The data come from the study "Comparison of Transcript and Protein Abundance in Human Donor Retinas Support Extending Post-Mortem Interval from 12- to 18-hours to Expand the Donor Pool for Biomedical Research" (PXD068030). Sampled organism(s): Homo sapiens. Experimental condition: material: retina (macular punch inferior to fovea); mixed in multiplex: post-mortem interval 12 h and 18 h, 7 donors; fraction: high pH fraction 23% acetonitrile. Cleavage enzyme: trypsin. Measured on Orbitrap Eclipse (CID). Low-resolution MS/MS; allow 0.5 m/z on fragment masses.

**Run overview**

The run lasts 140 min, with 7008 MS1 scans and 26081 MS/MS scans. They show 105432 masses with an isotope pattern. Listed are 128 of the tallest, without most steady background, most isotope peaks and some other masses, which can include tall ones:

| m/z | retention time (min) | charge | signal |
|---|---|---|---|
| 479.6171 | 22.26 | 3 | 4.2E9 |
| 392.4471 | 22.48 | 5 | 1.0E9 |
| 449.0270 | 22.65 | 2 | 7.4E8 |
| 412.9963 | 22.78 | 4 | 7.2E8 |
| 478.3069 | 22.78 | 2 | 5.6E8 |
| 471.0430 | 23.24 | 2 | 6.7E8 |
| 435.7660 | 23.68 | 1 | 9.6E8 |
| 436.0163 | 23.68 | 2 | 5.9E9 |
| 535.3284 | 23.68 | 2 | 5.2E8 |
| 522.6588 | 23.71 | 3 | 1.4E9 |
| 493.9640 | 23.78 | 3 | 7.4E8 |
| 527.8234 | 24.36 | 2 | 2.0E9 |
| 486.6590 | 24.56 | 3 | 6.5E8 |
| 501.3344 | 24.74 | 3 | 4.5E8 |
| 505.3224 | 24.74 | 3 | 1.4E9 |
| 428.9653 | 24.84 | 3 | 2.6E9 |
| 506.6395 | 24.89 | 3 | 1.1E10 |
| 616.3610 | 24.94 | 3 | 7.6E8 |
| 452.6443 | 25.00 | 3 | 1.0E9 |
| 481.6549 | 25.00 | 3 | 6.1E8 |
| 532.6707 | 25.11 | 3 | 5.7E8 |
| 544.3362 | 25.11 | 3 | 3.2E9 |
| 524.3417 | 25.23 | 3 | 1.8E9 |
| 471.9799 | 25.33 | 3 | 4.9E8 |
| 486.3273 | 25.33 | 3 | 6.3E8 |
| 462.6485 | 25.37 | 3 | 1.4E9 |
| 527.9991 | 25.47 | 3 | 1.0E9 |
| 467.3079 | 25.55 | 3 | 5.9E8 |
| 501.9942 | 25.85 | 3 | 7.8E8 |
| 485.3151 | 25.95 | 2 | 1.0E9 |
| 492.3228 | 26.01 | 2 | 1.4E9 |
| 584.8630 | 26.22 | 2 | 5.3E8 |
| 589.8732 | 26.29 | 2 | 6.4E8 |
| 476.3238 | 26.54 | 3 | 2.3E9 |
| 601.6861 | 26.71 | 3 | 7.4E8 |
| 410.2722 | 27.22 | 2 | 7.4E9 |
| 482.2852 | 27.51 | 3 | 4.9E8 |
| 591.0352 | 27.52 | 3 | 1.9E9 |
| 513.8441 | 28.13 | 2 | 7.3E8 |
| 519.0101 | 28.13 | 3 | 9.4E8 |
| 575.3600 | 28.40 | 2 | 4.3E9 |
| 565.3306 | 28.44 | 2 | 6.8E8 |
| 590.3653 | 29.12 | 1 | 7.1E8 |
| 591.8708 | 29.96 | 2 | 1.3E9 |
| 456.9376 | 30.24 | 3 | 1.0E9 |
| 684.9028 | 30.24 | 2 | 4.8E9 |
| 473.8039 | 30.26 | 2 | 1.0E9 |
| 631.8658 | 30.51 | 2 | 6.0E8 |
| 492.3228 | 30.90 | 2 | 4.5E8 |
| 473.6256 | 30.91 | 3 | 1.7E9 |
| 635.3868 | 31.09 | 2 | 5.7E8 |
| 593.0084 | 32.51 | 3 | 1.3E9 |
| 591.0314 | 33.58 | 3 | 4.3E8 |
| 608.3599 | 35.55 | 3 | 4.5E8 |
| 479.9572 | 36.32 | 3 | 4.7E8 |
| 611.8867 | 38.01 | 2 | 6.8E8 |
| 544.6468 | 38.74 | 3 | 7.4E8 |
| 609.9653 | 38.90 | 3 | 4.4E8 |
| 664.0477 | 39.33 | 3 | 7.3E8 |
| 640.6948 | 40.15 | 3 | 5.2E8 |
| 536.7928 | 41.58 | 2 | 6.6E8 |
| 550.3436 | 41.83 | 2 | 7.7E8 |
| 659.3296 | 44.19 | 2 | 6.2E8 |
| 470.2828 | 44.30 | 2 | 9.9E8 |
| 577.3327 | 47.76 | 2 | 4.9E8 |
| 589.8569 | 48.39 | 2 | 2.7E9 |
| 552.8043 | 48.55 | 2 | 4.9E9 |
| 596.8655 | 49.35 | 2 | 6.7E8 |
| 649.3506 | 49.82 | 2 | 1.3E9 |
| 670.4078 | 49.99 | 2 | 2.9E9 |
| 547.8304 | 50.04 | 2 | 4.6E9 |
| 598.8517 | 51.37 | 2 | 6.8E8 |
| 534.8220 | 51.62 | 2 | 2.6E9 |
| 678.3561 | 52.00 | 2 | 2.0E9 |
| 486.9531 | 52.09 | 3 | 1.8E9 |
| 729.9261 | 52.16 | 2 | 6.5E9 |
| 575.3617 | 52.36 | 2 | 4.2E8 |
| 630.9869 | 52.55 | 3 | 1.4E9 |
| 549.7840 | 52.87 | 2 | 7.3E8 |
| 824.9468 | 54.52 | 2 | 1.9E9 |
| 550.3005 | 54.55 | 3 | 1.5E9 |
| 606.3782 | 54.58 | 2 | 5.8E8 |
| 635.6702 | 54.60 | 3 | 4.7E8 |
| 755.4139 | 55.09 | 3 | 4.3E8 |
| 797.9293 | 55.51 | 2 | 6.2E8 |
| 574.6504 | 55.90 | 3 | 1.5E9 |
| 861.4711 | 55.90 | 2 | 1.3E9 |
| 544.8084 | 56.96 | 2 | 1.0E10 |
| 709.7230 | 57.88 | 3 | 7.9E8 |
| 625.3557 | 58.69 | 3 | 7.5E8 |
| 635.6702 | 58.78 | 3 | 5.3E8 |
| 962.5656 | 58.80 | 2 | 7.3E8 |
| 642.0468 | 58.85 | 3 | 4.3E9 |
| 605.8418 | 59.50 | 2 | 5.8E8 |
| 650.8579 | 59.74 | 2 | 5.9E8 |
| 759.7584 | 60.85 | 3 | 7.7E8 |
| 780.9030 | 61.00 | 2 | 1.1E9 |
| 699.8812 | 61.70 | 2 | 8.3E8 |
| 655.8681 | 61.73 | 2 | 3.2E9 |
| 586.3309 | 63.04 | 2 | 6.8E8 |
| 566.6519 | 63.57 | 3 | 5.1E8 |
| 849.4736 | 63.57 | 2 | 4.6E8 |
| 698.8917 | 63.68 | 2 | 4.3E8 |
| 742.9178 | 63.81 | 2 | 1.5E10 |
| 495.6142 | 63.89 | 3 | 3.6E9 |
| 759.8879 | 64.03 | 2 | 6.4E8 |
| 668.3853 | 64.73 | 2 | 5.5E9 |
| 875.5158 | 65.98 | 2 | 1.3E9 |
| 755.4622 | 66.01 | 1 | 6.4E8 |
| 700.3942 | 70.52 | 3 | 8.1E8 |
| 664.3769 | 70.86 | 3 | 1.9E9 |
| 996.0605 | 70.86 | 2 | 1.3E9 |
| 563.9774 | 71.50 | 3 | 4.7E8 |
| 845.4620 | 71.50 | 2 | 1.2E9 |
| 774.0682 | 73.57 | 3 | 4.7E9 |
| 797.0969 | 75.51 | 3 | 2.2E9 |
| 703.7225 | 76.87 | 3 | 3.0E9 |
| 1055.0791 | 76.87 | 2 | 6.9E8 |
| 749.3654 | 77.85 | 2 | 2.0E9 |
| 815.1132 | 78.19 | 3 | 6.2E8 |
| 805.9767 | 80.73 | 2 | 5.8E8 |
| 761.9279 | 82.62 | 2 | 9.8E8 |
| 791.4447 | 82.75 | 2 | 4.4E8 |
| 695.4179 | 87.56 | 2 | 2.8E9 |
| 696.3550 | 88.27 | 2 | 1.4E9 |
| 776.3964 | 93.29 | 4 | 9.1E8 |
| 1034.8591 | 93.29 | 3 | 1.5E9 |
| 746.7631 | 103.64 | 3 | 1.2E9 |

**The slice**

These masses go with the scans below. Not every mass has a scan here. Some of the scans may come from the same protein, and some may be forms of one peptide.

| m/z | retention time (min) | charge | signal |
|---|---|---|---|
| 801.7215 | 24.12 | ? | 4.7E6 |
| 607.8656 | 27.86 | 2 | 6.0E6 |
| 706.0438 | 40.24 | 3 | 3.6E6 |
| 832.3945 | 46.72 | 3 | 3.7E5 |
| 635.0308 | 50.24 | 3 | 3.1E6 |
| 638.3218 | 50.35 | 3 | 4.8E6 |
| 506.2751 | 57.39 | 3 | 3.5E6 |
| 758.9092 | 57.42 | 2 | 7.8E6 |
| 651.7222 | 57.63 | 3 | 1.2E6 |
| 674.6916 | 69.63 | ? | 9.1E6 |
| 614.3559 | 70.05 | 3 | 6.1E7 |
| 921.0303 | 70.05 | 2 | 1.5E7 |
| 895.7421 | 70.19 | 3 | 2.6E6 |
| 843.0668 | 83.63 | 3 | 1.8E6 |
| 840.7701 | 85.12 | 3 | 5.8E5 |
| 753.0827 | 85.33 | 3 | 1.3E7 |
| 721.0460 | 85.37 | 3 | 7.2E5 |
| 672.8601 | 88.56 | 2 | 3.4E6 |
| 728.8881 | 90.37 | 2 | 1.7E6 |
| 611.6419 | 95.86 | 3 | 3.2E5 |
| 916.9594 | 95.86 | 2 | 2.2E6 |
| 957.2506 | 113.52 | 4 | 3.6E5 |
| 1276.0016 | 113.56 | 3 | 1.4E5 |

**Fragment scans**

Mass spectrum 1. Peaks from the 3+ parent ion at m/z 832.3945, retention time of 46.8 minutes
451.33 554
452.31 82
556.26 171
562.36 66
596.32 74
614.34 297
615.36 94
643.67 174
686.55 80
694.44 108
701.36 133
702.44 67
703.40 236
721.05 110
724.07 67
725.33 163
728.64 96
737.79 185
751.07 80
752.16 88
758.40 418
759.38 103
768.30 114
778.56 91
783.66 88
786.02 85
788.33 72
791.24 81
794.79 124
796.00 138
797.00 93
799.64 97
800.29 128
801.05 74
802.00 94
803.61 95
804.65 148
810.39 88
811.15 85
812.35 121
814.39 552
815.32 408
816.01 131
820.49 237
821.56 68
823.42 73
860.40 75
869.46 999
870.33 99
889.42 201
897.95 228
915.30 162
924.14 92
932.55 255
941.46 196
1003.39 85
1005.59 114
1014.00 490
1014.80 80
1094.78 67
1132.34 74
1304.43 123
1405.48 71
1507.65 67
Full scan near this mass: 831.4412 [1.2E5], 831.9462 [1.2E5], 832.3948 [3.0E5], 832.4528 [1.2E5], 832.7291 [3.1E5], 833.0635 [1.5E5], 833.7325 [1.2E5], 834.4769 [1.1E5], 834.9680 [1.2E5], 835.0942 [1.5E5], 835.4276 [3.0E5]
Interpretation: [TMTpro]-SDSGTYGC[Carbamidomethyl]TATSNMGSYK[TMTpro]
Match probability: 99%
Close rivals: nothing close
Peak identities: 451.33: y1; 614.34: y2; 701.36: y3; 758.40: y4; 889.42: y5; 1003.39: y6; 791.24: y12++; 915.30: b6; 1132.34: b8; 1304.43: b10; 1405.48: b11; 703.40: b11++; 869.46: b14++; 897.95: b15++; 941.46: b16++; 694.44: b11-H2O++; 737.79: b12-H2O++; 794.79: b13-H2O++; 860.40: b14-H2O++; 932.55: b16-H2O++; 1014.00: b17-H2O++; 452.31: y1 iso1; 615.36: y2 iso1; 702.44: y3 iso1; 759.38: y4 iso1

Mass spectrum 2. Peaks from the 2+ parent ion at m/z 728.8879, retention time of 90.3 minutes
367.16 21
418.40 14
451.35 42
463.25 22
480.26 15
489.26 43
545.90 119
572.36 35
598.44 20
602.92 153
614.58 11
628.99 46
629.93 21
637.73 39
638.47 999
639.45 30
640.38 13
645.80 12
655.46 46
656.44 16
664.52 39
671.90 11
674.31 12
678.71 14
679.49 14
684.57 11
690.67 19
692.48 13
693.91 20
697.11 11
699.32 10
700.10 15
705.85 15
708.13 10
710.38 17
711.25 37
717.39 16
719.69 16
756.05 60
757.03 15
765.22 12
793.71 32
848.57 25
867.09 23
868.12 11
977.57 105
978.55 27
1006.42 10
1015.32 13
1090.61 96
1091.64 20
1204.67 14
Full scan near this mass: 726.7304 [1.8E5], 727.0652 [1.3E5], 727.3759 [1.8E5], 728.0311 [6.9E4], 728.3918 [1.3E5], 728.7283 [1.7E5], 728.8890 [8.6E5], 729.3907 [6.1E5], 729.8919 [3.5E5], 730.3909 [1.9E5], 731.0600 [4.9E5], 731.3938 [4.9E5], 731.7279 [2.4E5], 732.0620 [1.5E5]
Interpretation: [TMTpro]-LALDMEINAY
Match probability: 99%
Close rivals: nothing close
Peak identities: 367.16: y3; 489.26: b2; 848.57: b5; 977.57: b6; 1090.61: b7; 463.25: y4-NH3; 978.55: b6 iso1; 1091.64: b7 iso1

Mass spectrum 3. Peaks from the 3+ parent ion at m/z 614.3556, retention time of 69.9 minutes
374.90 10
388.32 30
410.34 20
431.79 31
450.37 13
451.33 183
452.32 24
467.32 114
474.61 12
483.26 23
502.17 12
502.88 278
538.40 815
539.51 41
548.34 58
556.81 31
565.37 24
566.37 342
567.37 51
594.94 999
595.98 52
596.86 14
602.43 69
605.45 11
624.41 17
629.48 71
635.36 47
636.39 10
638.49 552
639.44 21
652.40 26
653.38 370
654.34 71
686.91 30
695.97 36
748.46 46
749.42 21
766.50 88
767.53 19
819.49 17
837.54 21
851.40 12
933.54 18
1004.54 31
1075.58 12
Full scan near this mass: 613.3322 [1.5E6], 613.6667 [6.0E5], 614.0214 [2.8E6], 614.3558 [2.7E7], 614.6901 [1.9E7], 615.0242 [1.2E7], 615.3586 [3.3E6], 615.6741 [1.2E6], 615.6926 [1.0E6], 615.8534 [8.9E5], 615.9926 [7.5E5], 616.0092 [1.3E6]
Interpretation: [TMTpro]-SEVELAAALSDK[TMTpro]
Match probability: 99%
Close rivals: nothing close
Peak identities: 451.33: y1; 566.37: y2; 653.38: y3; 766.50: y4; 837.54: y5; 933.54: b6; 467.32: b6++; 1004.54: b7; 502.88: b7++; 1075.58: b8; 538.40: b8++; 594.94: b9++; 638.49: b10++; 695.97: b11++; 548.34: y2-H2O; 635.36: y3-H2O; 748.46: y4-H2O; 629.48: b10-H2O++; 686.91: b11-H2O++; 452.32: y1 iso1; 567.37: y2 iso1; 636.39: y3-H2O iso1; 654.34: y3 iso1; 767.53: y4 iso1

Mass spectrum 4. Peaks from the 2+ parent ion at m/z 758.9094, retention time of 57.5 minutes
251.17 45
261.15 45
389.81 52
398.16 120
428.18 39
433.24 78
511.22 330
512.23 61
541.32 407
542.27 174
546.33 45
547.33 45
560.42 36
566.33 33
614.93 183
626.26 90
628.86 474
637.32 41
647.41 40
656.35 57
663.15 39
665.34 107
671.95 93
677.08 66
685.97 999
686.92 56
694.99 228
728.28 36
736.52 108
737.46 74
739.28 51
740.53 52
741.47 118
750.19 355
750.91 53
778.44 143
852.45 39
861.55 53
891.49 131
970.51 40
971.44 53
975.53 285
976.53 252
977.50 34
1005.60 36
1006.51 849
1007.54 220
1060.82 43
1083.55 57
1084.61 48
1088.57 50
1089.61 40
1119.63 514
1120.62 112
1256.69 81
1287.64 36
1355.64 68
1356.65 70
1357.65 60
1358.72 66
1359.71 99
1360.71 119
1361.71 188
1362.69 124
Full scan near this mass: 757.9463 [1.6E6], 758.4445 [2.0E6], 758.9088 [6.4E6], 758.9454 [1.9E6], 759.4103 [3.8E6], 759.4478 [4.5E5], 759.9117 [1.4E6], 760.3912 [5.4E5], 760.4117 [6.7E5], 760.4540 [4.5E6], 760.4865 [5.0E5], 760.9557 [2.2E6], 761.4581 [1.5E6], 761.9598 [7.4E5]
Interpretation: [TMTpro]-TC[Carbamidomethyl]VILDLHNQ
Match probability: 99%
Close rivals: nothing close
Peak identities: 261.15: y2; 398.16: y3; 511.22: y4; 626.26: y5; 739.28: y6; 852.45: y7; 566.33: b2; 665.34: b3; 778.44: b4; 891.49: b5; 1006.51: b6; 1119.63: b7; 1256.69: b8; 628.86: b8++; 685.97: b9++; 647.41: b3-H2O; 637.32: a3; 750.19: p-H2O++; 512.23: y4 iso1; 1007.54: b6 iso1; 1120.62: b7 iso1

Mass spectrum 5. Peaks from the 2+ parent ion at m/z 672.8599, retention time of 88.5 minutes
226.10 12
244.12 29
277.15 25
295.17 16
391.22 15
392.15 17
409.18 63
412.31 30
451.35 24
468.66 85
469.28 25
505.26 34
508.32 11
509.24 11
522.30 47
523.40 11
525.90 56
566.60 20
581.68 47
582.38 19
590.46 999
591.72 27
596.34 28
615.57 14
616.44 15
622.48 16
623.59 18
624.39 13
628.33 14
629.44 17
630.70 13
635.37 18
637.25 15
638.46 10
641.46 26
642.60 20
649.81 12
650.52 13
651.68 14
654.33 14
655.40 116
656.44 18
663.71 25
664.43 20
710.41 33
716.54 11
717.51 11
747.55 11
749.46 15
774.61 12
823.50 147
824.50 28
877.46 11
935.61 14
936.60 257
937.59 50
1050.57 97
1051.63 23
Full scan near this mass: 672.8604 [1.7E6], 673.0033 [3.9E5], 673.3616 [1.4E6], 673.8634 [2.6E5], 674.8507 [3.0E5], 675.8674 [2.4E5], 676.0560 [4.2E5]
Interpretation: [TMTpro]-YQNLLNEF
Match probability: 99%
Close rivals: nothing close
Peak identities: 409.18: y3; 522.30: y4; 596.34: b2; 710.41: b3; 823.50: b4; 936.60: b5; 1050.57: b6; 277.15: y2-H2O; 505.26: y4-NH3; 523.40: y4 iso1; 824.50: b4 iso1; 937.59: b5 iso1; 1051.63: b6 iso1

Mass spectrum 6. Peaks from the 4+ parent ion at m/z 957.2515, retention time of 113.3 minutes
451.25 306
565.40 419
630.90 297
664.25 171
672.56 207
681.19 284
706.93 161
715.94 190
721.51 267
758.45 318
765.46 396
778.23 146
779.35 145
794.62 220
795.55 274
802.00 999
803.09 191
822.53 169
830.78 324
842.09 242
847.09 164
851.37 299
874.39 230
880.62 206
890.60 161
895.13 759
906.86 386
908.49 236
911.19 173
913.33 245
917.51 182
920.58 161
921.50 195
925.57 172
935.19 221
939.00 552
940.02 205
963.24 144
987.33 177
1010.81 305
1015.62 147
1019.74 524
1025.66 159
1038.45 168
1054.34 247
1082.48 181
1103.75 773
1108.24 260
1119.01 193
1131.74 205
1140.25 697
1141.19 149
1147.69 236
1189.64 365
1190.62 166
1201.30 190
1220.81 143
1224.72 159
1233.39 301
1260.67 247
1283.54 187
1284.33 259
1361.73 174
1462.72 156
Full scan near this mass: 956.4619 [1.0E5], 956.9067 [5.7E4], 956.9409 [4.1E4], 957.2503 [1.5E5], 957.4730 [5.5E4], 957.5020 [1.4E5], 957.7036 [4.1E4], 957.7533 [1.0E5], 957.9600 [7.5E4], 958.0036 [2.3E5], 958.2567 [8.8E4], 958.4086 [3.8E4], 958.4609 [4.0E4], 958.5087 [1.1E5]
Interpretation: [TMTpro]-VLTEAVDDITSVDDFLSVSEN[Deamidated]HILEDVNK[TMTpro]
Match probability: 90%
Close rivals: nothing close
Peak identities: 451.25: y1; 565.40: y2; 664.25: y3; 908.49: y5; 758.45: y10++; 802.00: y11++; 895.13: y13++; 1082.48: y16++; 1140.25: y17++; 1189.64: y18++; 1233.39: y19++; 822.53: y19+++; 1283.54: y20++; 917.51: b6; 1147.69: b8; 1260.67: b9; 1361.73: b10; 963.24: b15++; 1019.74: b16++; 1220.81: b20++; 880.62: b14-H2O++; 1010.81: b16-H2O++; 1103.75: b18-H2O++

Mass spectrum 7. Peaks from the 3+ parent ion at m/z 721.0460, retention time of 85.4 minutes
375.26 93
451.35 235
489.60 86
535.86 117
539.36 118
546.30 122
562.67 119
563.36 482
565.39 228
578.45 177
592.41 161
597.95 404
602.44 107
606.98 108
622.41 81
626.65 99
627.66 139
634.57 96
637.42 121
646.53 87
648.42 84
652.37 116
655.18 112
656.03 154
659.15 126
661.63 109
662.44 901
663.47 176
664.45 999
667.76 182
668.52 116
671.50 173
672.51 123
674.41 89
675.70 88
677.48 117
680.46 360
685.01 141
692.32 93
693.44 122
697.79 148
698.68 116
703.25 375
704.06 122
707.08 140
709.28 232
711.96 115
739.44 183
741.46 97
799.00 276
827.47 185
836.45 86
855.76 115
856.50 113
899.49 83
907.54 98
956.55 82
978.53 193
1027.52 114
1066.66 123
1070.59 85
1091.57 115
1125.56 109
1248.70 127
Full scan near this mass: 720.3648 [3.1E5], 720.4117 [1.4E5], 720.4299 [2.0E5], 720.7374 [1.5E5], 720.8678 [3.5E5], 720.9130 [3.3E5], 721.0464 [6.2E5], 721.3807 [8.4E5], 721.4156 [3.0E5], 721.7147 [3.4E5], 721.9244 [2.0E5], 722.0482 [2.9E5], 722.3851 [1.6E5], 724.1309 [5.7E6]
Interpretation: GHTGIGELAAALNEFDNK[TMTpro]
Match probability: 99%
Close rivals: nothing close
Peak identities: 451.35: y1; 565.39: y2; 680.46: y3; 827.47: y4; 956.55: y5; 1070.59: y6; 535.86: y6++; 592.41: y7++; 652.37: b7; 836.45: b9; 907.54: b10; 978.53: b11; 1091.57: b12; 546.30: b12++; 741.46: b15++; 799.00: b16++; 662.44: y3-H2O

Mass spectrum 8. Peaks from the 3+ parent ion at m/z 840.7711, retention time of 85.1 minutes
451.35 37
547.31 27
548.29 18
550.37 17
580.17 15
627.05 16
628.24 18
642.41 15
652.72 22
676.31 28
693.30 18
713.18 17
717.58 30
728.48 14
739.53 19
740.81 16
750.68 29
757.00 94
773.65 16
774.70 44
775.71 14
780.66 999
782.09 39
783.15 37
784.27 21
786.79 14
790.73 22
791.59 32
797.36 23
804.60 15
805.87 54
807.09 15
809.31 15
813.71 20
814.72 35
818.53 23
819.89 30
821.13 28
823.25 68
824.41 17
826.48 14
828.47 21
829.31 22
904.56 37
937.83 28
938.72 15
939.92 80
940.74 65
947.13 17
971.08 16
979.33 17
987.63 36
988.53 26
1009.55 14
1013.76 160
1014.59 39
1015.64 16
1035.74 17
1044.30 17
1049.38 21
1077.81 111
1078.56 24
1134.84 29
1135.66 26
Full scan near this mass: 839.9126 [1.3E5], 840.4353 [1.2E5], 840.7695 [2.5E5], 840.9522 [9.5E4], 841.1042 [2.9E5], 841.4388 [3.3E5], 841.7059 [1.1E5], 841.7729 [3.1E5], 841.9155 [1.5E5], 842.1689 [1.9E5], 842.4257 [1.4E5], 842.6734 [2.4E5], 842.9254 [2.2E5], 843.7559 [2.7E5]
Interpretation: [TMTpro]-EIPLDK[TMTpro]EMQDAFQNAY
Match probability: 99%
Close rivals: nothing close
Peak identities: 828.47: y7; 987.63: y14++; 547.31: b2; 904.56: b10++; 1013.76: b12++; 1077.81: b13++; 1134.84: b14++; 780.66: b15+++

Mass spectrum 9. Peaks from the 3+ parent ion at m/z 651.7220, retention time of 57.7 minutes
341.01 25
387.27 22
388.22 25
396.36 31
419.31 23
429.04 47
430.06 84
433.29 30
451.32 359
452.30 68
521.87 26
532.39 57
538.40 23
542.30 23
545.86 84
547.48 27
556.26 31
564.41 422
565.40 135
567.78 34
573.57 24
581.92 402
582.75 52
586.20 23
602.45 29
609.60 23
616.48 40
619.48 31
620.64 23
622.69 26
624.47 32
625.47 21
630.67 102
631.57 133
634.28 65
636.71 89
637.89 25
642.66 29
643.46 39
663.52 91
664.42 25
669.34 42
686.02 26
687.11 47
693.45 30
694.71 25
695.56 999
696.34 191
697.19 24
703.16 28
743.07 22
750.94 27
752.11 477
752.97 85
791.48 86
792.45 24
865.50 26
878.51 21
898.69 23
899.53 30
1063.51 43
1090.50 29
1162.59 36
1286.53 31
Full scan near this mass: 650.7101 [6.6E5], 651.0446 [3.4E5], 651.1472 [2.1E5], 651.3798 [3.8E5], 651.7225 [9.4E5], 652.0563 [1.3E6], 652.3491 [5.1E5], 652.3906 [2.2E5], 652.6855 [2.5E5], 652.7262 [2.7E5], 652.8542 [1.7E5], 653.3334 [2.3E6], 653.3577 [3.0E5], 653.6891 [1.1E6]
Interpretation: [TMTpro]-EITTEGQVQVLK[TMTpro]
Match probability: 95%
Close rivals: nothing close
Peak identities: 451.32: y1; 564.41: y2; 663.52: y3; 791.48: y4; 538.40: y7++; 878.51: b5; 1063.51: b7; 532.39: b7++; 1162.59: b8; 581.92: b8++; 695.56: b10++; 752.11: b11++; 433.29: y1-H2O; 636.71: b9-H2O++; 452.30: y1 iso1; 565.40: y2 iso1; 664.42: y3 iso1; 792.45: y4 iso1

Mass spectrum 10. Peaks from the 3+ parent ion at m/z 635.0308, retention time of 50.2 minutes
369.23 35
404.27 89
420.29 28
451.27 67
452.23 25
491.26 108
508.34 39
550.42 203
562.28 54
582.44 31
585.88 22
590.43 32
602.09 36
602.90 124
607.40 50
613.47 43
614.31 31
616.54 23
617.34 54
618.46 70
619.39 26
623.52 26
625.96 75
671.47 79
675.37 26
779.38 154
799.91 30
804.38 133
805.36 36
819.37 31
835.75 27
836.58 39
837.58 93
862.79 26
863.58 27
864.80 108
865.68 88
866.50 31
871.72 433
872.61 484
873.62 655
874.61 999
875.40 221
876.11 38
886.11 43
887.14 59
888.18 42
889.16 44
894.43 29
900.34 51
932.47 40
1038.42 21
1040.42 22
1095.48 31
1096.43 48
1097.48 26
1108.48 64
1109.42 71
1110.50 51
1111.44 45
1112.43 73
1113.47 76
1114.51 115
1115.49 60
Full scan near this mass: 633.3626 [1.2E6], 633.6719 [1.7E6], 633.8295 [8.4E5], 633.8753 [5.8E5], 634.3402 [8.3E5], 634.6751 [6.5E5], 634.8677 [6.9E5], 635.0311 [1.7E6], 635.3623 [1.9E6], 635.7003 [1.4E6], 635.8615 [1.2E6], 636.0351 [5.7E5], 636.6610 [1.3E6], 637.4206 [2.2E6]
Interpretation: [TMTpro]-GAELEYESLK[TMTpro]R
Match probability: 90%
Close rivals: nothing close
Peak identities: 607.40: y2; 550.42: y6++; 671.47: y8++; 491.26: y9+++; 562.28: b3; 675.37: b4; 804.38: b5; 1096.43: b7; 864.80: b10++; 404.27: y4++ or y7-H2O+++; 805.36: b5 iso1; 1097.48: b7 iso1

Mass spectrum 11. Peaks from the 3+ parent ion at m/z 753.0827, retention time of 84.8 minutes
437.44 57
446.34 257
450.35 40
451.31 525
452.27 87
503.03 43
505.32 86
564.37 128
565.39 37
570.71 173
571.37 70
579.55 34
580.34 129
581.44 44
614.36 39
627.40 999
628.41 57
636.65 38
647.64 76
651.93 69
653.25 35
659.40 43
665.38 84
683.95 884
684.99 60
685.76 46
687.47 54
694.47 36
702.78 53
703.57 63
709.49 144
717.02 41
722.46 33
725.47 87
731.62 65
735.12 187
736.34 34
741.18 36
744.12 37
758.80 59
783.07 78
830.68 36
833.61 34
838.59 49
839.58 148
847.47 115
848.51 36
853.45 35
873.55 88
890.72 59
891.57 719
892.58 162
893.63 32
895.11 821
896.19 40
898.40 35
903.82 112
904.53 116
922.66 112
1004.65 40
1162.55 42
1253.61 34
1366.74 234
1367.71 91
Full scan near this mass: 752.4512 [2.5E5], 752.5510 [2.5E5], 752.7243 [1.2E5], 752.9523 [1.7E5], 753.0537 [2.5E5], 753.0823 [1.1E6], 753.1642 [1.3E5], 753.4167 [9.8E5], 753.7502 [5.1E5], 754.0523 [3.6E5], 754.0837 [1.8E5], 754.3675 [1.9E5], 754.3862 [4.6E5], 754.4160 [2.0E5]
Interpretation: [TMTpro]-M[Oxidation]EEVEAMLLPETLK[TMTpro]
Match probability: 70%
Close rivals: [TMTpro]-MEEVEAM[Oxidation]LLPETLK[TMTpro] (confidence 30%)
Too few site-determining ions to place the modification firmly.
Peak identities (top candidate): 451.31: y1; 564.37: y2; 665.38: y3; 891.57: y5; 446.34: y5++; 1004.65: y6; 505.32: b6++; 570.71: b7++; 1253.61: b8; 627.40: b8++; 1366.74: b9; 683.95: b9++; 847.47: b12++; 873.55: y5-H2O; 895.11: b13-H2O++; 903.82: y13++ or b13++; 565.39: y2 iso1; 892.58: y5 iso1; 1367.71: b9 iso1

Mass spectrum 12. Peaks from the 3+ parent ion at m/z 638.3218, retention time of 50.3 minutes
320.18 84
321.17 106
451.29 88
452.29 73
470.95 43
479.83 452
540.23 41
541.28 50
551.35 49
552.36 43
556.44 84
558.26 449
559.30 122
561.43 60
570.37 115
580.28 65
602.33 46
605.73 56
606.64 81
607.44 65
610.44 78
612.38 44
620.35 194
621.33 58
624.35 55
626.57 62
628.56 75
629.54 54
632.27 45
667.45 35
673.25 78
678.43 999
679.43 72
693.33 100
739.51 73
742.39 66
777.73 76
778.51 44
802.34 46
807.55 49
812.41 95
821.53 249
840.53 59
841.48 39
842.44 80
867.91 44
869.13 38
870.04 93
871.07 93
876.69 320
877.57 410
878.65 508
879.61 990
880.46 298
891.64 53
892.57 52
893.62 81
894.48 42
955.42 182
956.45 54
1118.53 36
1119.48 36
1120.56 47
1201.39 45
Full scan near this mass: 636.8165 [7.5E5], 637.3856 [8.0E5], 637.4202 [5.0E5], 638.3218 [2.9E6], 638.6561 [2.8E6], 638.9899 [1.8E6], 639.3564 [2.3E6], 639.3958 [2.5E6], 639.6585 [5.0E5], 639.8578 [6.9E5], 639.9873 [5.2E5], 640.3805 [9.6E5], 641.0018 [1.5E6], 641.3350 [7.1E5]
Interpretation: [TMTpro]-MGSIFDREDQASPR
Match probability: 99%
Close rivals: nothing close
Peak identities: 558.26: y5; 673.25: y6; 802.34: y7; 479.83: y8++; 320.18: y8+++; 667.45: y11++; 739.51: y13++; 580.28: b3; 693.33: b4; 840.53: b5; 955.42: b6; 556.44: b7++; 678.43: b9++; 742.39: b10++; 821.53: b12++; 870.04: b13++; 540.23: y5-H2O; 812.41: b12-H2O++ or a5; 559.30: y5 iso1; 841.48: b5 iso1; 956.45: b6 iso1

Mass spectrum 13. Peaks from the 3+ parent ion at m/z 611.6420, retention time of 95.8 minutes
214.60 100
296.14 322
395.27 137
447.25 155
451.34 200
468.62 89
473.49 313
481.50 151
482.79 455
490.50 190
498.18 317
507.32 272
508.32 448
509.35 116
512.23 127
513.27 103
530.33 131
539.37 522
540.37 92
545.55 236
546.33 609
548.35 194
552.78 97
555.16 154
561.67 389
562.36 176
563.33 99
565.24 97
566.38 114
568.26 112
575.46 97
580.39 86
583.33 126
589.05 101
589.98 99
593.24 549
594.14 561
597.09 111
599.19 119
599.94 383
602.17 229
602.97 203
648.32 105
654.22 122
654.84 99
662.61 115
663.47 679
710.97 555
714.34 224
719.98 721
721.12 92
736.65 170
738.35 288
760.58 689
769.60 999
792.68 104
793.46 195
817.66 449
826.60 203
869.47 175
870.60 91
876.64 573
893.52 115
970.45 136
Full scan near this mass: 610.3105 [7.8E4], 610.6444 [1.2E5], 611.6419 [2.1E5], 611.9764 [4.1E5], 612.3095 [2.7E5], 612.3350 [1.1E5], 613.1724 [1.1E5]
Interpretation: [TMTpro]-DLDSQTMMVLVNY
Match probability: 90%
Close rivals: nothing close
Peak identities: 296.14: y2; 395.27: y3; 508.32: y4; 738.35: y6; 869.47: y7; 970.45: y8; 648.32: b3; 482.79: b6++; 548.35: b7++; 663.47: b9++; 719.98: b10++; 769.60: b11++; 826.60: b12++; 539.37: b7-H2O++; 710.97: b10-H2O++; 760.58: b11-H2O++; 817.66: b12-H2O++; 509.35: y4 iso1; 870.60: y7 iso1

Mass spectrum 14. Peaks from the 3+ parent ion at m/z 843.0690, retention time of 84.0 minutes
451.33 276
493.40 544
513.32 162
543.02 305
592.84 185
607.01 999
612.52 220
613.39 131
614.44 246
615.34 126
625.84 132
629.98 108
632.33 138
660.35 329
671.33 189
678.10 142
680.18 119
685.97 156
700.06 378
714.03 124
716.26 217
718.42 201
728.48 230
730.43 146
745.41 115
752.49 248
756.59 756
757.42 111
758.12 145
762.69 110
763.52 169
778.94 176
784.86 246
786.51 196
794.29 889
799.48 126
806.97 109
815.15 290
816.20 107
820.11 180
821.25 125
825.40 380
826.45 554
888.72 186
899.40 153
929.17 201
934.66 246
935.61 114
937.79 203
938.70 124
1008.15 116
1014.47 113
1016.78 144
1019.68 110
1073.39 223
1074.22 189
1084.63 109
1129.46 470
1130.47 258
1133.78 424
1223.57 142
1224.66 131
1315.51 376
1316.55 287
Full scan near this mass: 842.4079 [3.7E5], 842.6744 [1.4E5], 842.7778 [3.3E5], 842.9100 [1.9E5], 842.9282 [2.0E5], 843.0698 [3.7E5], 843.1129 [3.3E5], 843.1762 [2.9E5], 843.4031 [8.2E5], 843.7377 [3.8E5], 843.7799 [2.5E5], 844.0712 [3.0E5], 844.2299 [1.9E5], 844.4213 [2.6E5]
Interpretation: [TMTpro]-AHFPLDVQWN[Deamidated]DLDYMDSR
Match probability: 98%
Close rivals: nothing close
Peak identities: 671.33: y5; 899.40: y7; 1014.47: y8; 1129.46: y9; 1315.51: y10; 934.66: y15++; 1008.15: y16++; 513.32: b2; 660.35: b3; 493.40: b6++; 1084.63: b7; 543.02: b7++; 607.01: b8++; 700.06: b9++; 815.15: b11++; 929.17: b13++; 1133.78: b16++; 632.33: a3; 1130.47: y9 iso1; 1316.55: y10 iso1

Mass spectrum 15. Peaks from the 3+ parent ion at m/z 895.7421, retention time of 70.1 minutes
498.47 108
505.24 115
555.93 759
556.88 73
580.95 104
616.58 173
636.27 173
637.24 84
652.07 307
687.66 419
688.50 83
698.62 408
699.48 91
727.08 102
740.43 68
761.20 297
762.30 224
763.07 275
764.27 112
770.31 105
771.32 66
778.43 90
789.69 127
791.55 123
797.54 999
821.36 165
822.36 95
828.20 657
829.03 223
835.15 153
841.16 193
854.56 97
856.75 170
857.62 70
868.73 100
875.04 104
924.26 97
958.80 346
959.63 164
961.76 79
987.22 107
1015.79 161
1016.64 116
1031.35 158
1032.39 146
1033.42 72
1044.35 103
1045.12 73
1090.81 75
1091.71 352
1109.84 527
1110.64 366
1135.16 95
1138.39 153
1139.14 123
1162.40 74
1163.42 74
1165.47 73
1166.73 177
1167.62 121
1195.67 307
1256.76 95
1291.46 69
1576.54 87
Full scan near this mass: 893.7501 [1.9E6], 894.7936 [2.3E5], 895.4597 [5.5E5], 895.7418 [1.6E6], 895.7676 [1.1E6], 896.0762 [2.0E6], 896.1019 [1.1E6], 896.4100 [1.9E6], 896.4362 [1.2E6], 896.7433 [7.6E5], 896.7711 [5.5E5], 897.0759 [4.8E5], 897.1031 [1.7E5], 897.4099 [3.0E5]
Interpretation: [TMTpro]-EEK[TMTpro]DPGMGAMGGM[Oxidation]GGGMGGGMF
Match probability: 98%
Close rivals: nothing close
Peak identities: 770.31: y9; 1031.35: y12; 1162.40: y13; 498.47: b3++; 555.93: b4++; 698.62: b7++; 727.08: b8++; 828.20: b10++; 856.75: b11++; 958.80: b13++; 987.22: b14++; 1015.79: b15++; 1044.35: b16++; 1109.84: b17++; 1138.39: b18++; 1166.73: b19++; 771.32: y9 iso1

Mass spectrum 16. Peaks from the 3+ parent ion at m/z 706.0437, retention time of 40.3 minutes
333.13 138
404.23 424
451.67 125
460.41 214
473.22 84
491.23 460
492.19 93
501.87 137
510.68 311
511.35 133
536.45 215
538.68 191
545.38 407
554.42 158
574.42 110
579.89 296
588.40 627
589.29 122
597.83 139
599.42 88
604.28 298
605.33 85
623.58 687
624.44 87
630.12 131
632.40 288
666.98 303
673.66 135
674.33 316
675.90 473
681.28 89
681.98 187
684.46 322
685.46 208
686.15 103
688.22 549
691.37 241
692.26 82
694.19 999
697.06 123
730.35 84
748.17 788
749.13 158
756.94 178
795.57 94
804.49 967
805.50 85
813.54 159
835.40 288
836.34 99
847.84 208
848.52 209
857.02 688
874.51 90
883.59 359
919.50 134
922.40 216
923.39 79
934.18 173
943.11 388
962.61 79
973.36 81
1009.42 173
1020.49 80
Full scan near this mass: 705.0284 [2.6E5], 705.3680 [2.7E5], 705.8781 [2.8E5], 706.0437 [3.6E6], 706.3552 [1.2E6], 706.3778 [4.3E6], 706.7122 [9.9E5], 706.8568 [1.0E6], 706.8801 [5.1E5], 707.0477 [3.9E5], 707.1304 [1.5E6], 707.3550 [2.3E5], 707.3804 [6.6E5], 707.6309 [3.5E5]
Interpretation: [TMTpro]-VTVSR[Deamidated]ATSSSSGSLSATGR
Match probability: 75%
Close rivals: nothing close
Peak identities: 333.13: y3; 491.23: y5; 604.28: y6; 835.40: y9; 922.40: y10; 1009.42: y11; 599.42: y13++; 919.50: b6; 460.41: b6++; 1020.49: b7; 510.68: b7++; 554.42: b8++; 597.83: b9++; 813.54: b14++; 943.11: b17++; 473.22: y5-H2O; 730.35: y8-H2O; 632.40: b10-H2O++; 675.90: b11-H2O++; 804.49: b14-H2O++; 883.59: b16-H2O++; 962.61: b18-H2O++; 404.23: b1 or y4; 691.37: y7 or b4; 756.94: y16++ or b13++; 857.02: y18++ or b15++; 492.19: y5 iso1; 605.33: y6 iso1; 836.34: y9 iso1; 923.39: y10 iso1

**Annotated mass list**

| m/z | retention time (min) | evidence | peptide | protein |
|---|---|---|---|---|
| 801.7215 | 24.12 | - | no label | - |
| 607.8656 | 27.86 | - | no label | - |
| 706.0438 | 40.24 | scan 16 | [TMTpro]-VTVSR[Deamidated]ATSSSSGSLSATGR (uncertain) | LMNB2, if the peptide is right |
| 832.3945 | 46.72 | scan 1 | [TMTpro]-SDSGTYGC[Carbamidomethyl]TATSNMGSYK[TMTpro] | CADM3 |
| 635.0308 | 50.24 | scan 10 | [TMTpro]-GAELEYESLK[TMTpro]R | MYO5A |
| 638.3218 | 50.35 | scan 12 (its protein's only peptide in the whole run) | [TMTpro]-MGSIFDREDQASPR | SMTN (rests on one peptide) |
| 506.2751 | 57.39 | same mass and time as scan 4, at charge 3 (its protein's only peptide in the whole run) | [TMTpro]-TC[Carbamidomethyl]VILDLHNQ | ASPH (rests on one peptide) |
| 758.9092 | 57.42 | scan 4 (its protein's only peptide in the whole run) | [TMTpro]-TC[Carbamidomethyl]VILDLHNQ | ASPH (rests on one peptide) |
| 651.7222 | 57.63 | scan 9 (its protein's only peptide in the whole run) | [TMTpro]-EITTEGQVQVLK[TMTpro] | IPO11 (rests on one peptide) |
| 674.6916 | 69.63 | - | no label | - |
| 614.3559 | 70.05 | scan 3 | [TMTpro]-SEVELAAALSDK[TMTpro] | LMNB2 |
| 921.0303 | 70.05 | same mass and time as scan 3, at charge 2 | [TMTpro]-SEVELAAALSDK[TMTpro] | LMNB2 |
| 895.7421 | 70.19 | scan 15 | [TMTpro]-EEK[TMTpro]DPGMGAMGGM[Oxidation]GGGMGGGMF | HSPD1 |
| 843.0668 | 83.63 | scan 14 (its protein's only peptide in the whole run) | [TMTpro]-AHFPLDVQWN[Deamidated]DLDYMDSR | GAA (rests on one peptide) |
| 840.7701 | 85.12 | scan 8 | [TMTpro]-EIPLDK[TMTpro]EMQDAFQNAY | ATP1A2 |
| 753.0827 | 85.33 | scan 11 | [TMTpro]-M[Oxidation]EEVEAMLLPETLK[TMTpro] (site uncertain) | SERPINA3 |
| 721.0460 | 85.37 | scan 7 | GHTGIGELAAALNEFDNK[TMTpro] | CTNNA2 |
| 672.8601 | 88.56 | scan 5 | [TMTpro]-YQNLLNEF | MYO5A |
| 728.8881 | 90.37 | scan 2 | [TMTpro]-LALDMEINAY | LMNB2 |
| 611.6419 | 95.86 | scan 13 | [TMTpro]-DLDSQTMMVLVNY | SERPINA3 |
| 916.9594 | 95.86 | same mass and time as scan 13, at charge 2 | [TMTpro]-DLDSQTMMVLVNY | SERPINA3 |
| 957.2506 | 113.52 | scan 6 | [TMTpro]-VLTEAVDDITSVDDFLSVSEN[Deamidated]HILEDVNK[TMTpro] | CTNNA2 |
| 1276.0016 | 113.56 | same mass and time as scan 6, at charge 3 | [TMTpro]-VLTEAVDDITSVDDFLSVSEN[Deamidated]HILEDVNK[TMTpro] | CTNNA2 |

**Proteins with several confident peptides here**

- Scans 2 and 3: 2 peptides of Lamin-B2 (LMNB2, Q03252). These scans cover residues 159-170 and 382-391 of its 620 residues. Scan 16 may belong here too.
- Scans 5 and 10: 2 peptides of Unconventional myosin-Va (MYO5A, Q9Y4I1). These scans cover residues 1078-1085 and 1198-1208 of its 1855 residues.
- Scans 6 and 7: 2 peptides of Catenin alpha-2 (CTNNA2, P26232). These scans cover residues 269-286 and 495-523 of its 953 residues.
- Scans 11 and 13: 2 peptides of Alpha-1-antichymotrypsin (SERPINA3, P01011). These scans cover residues 198-210 and 284-297 of its 423 residues.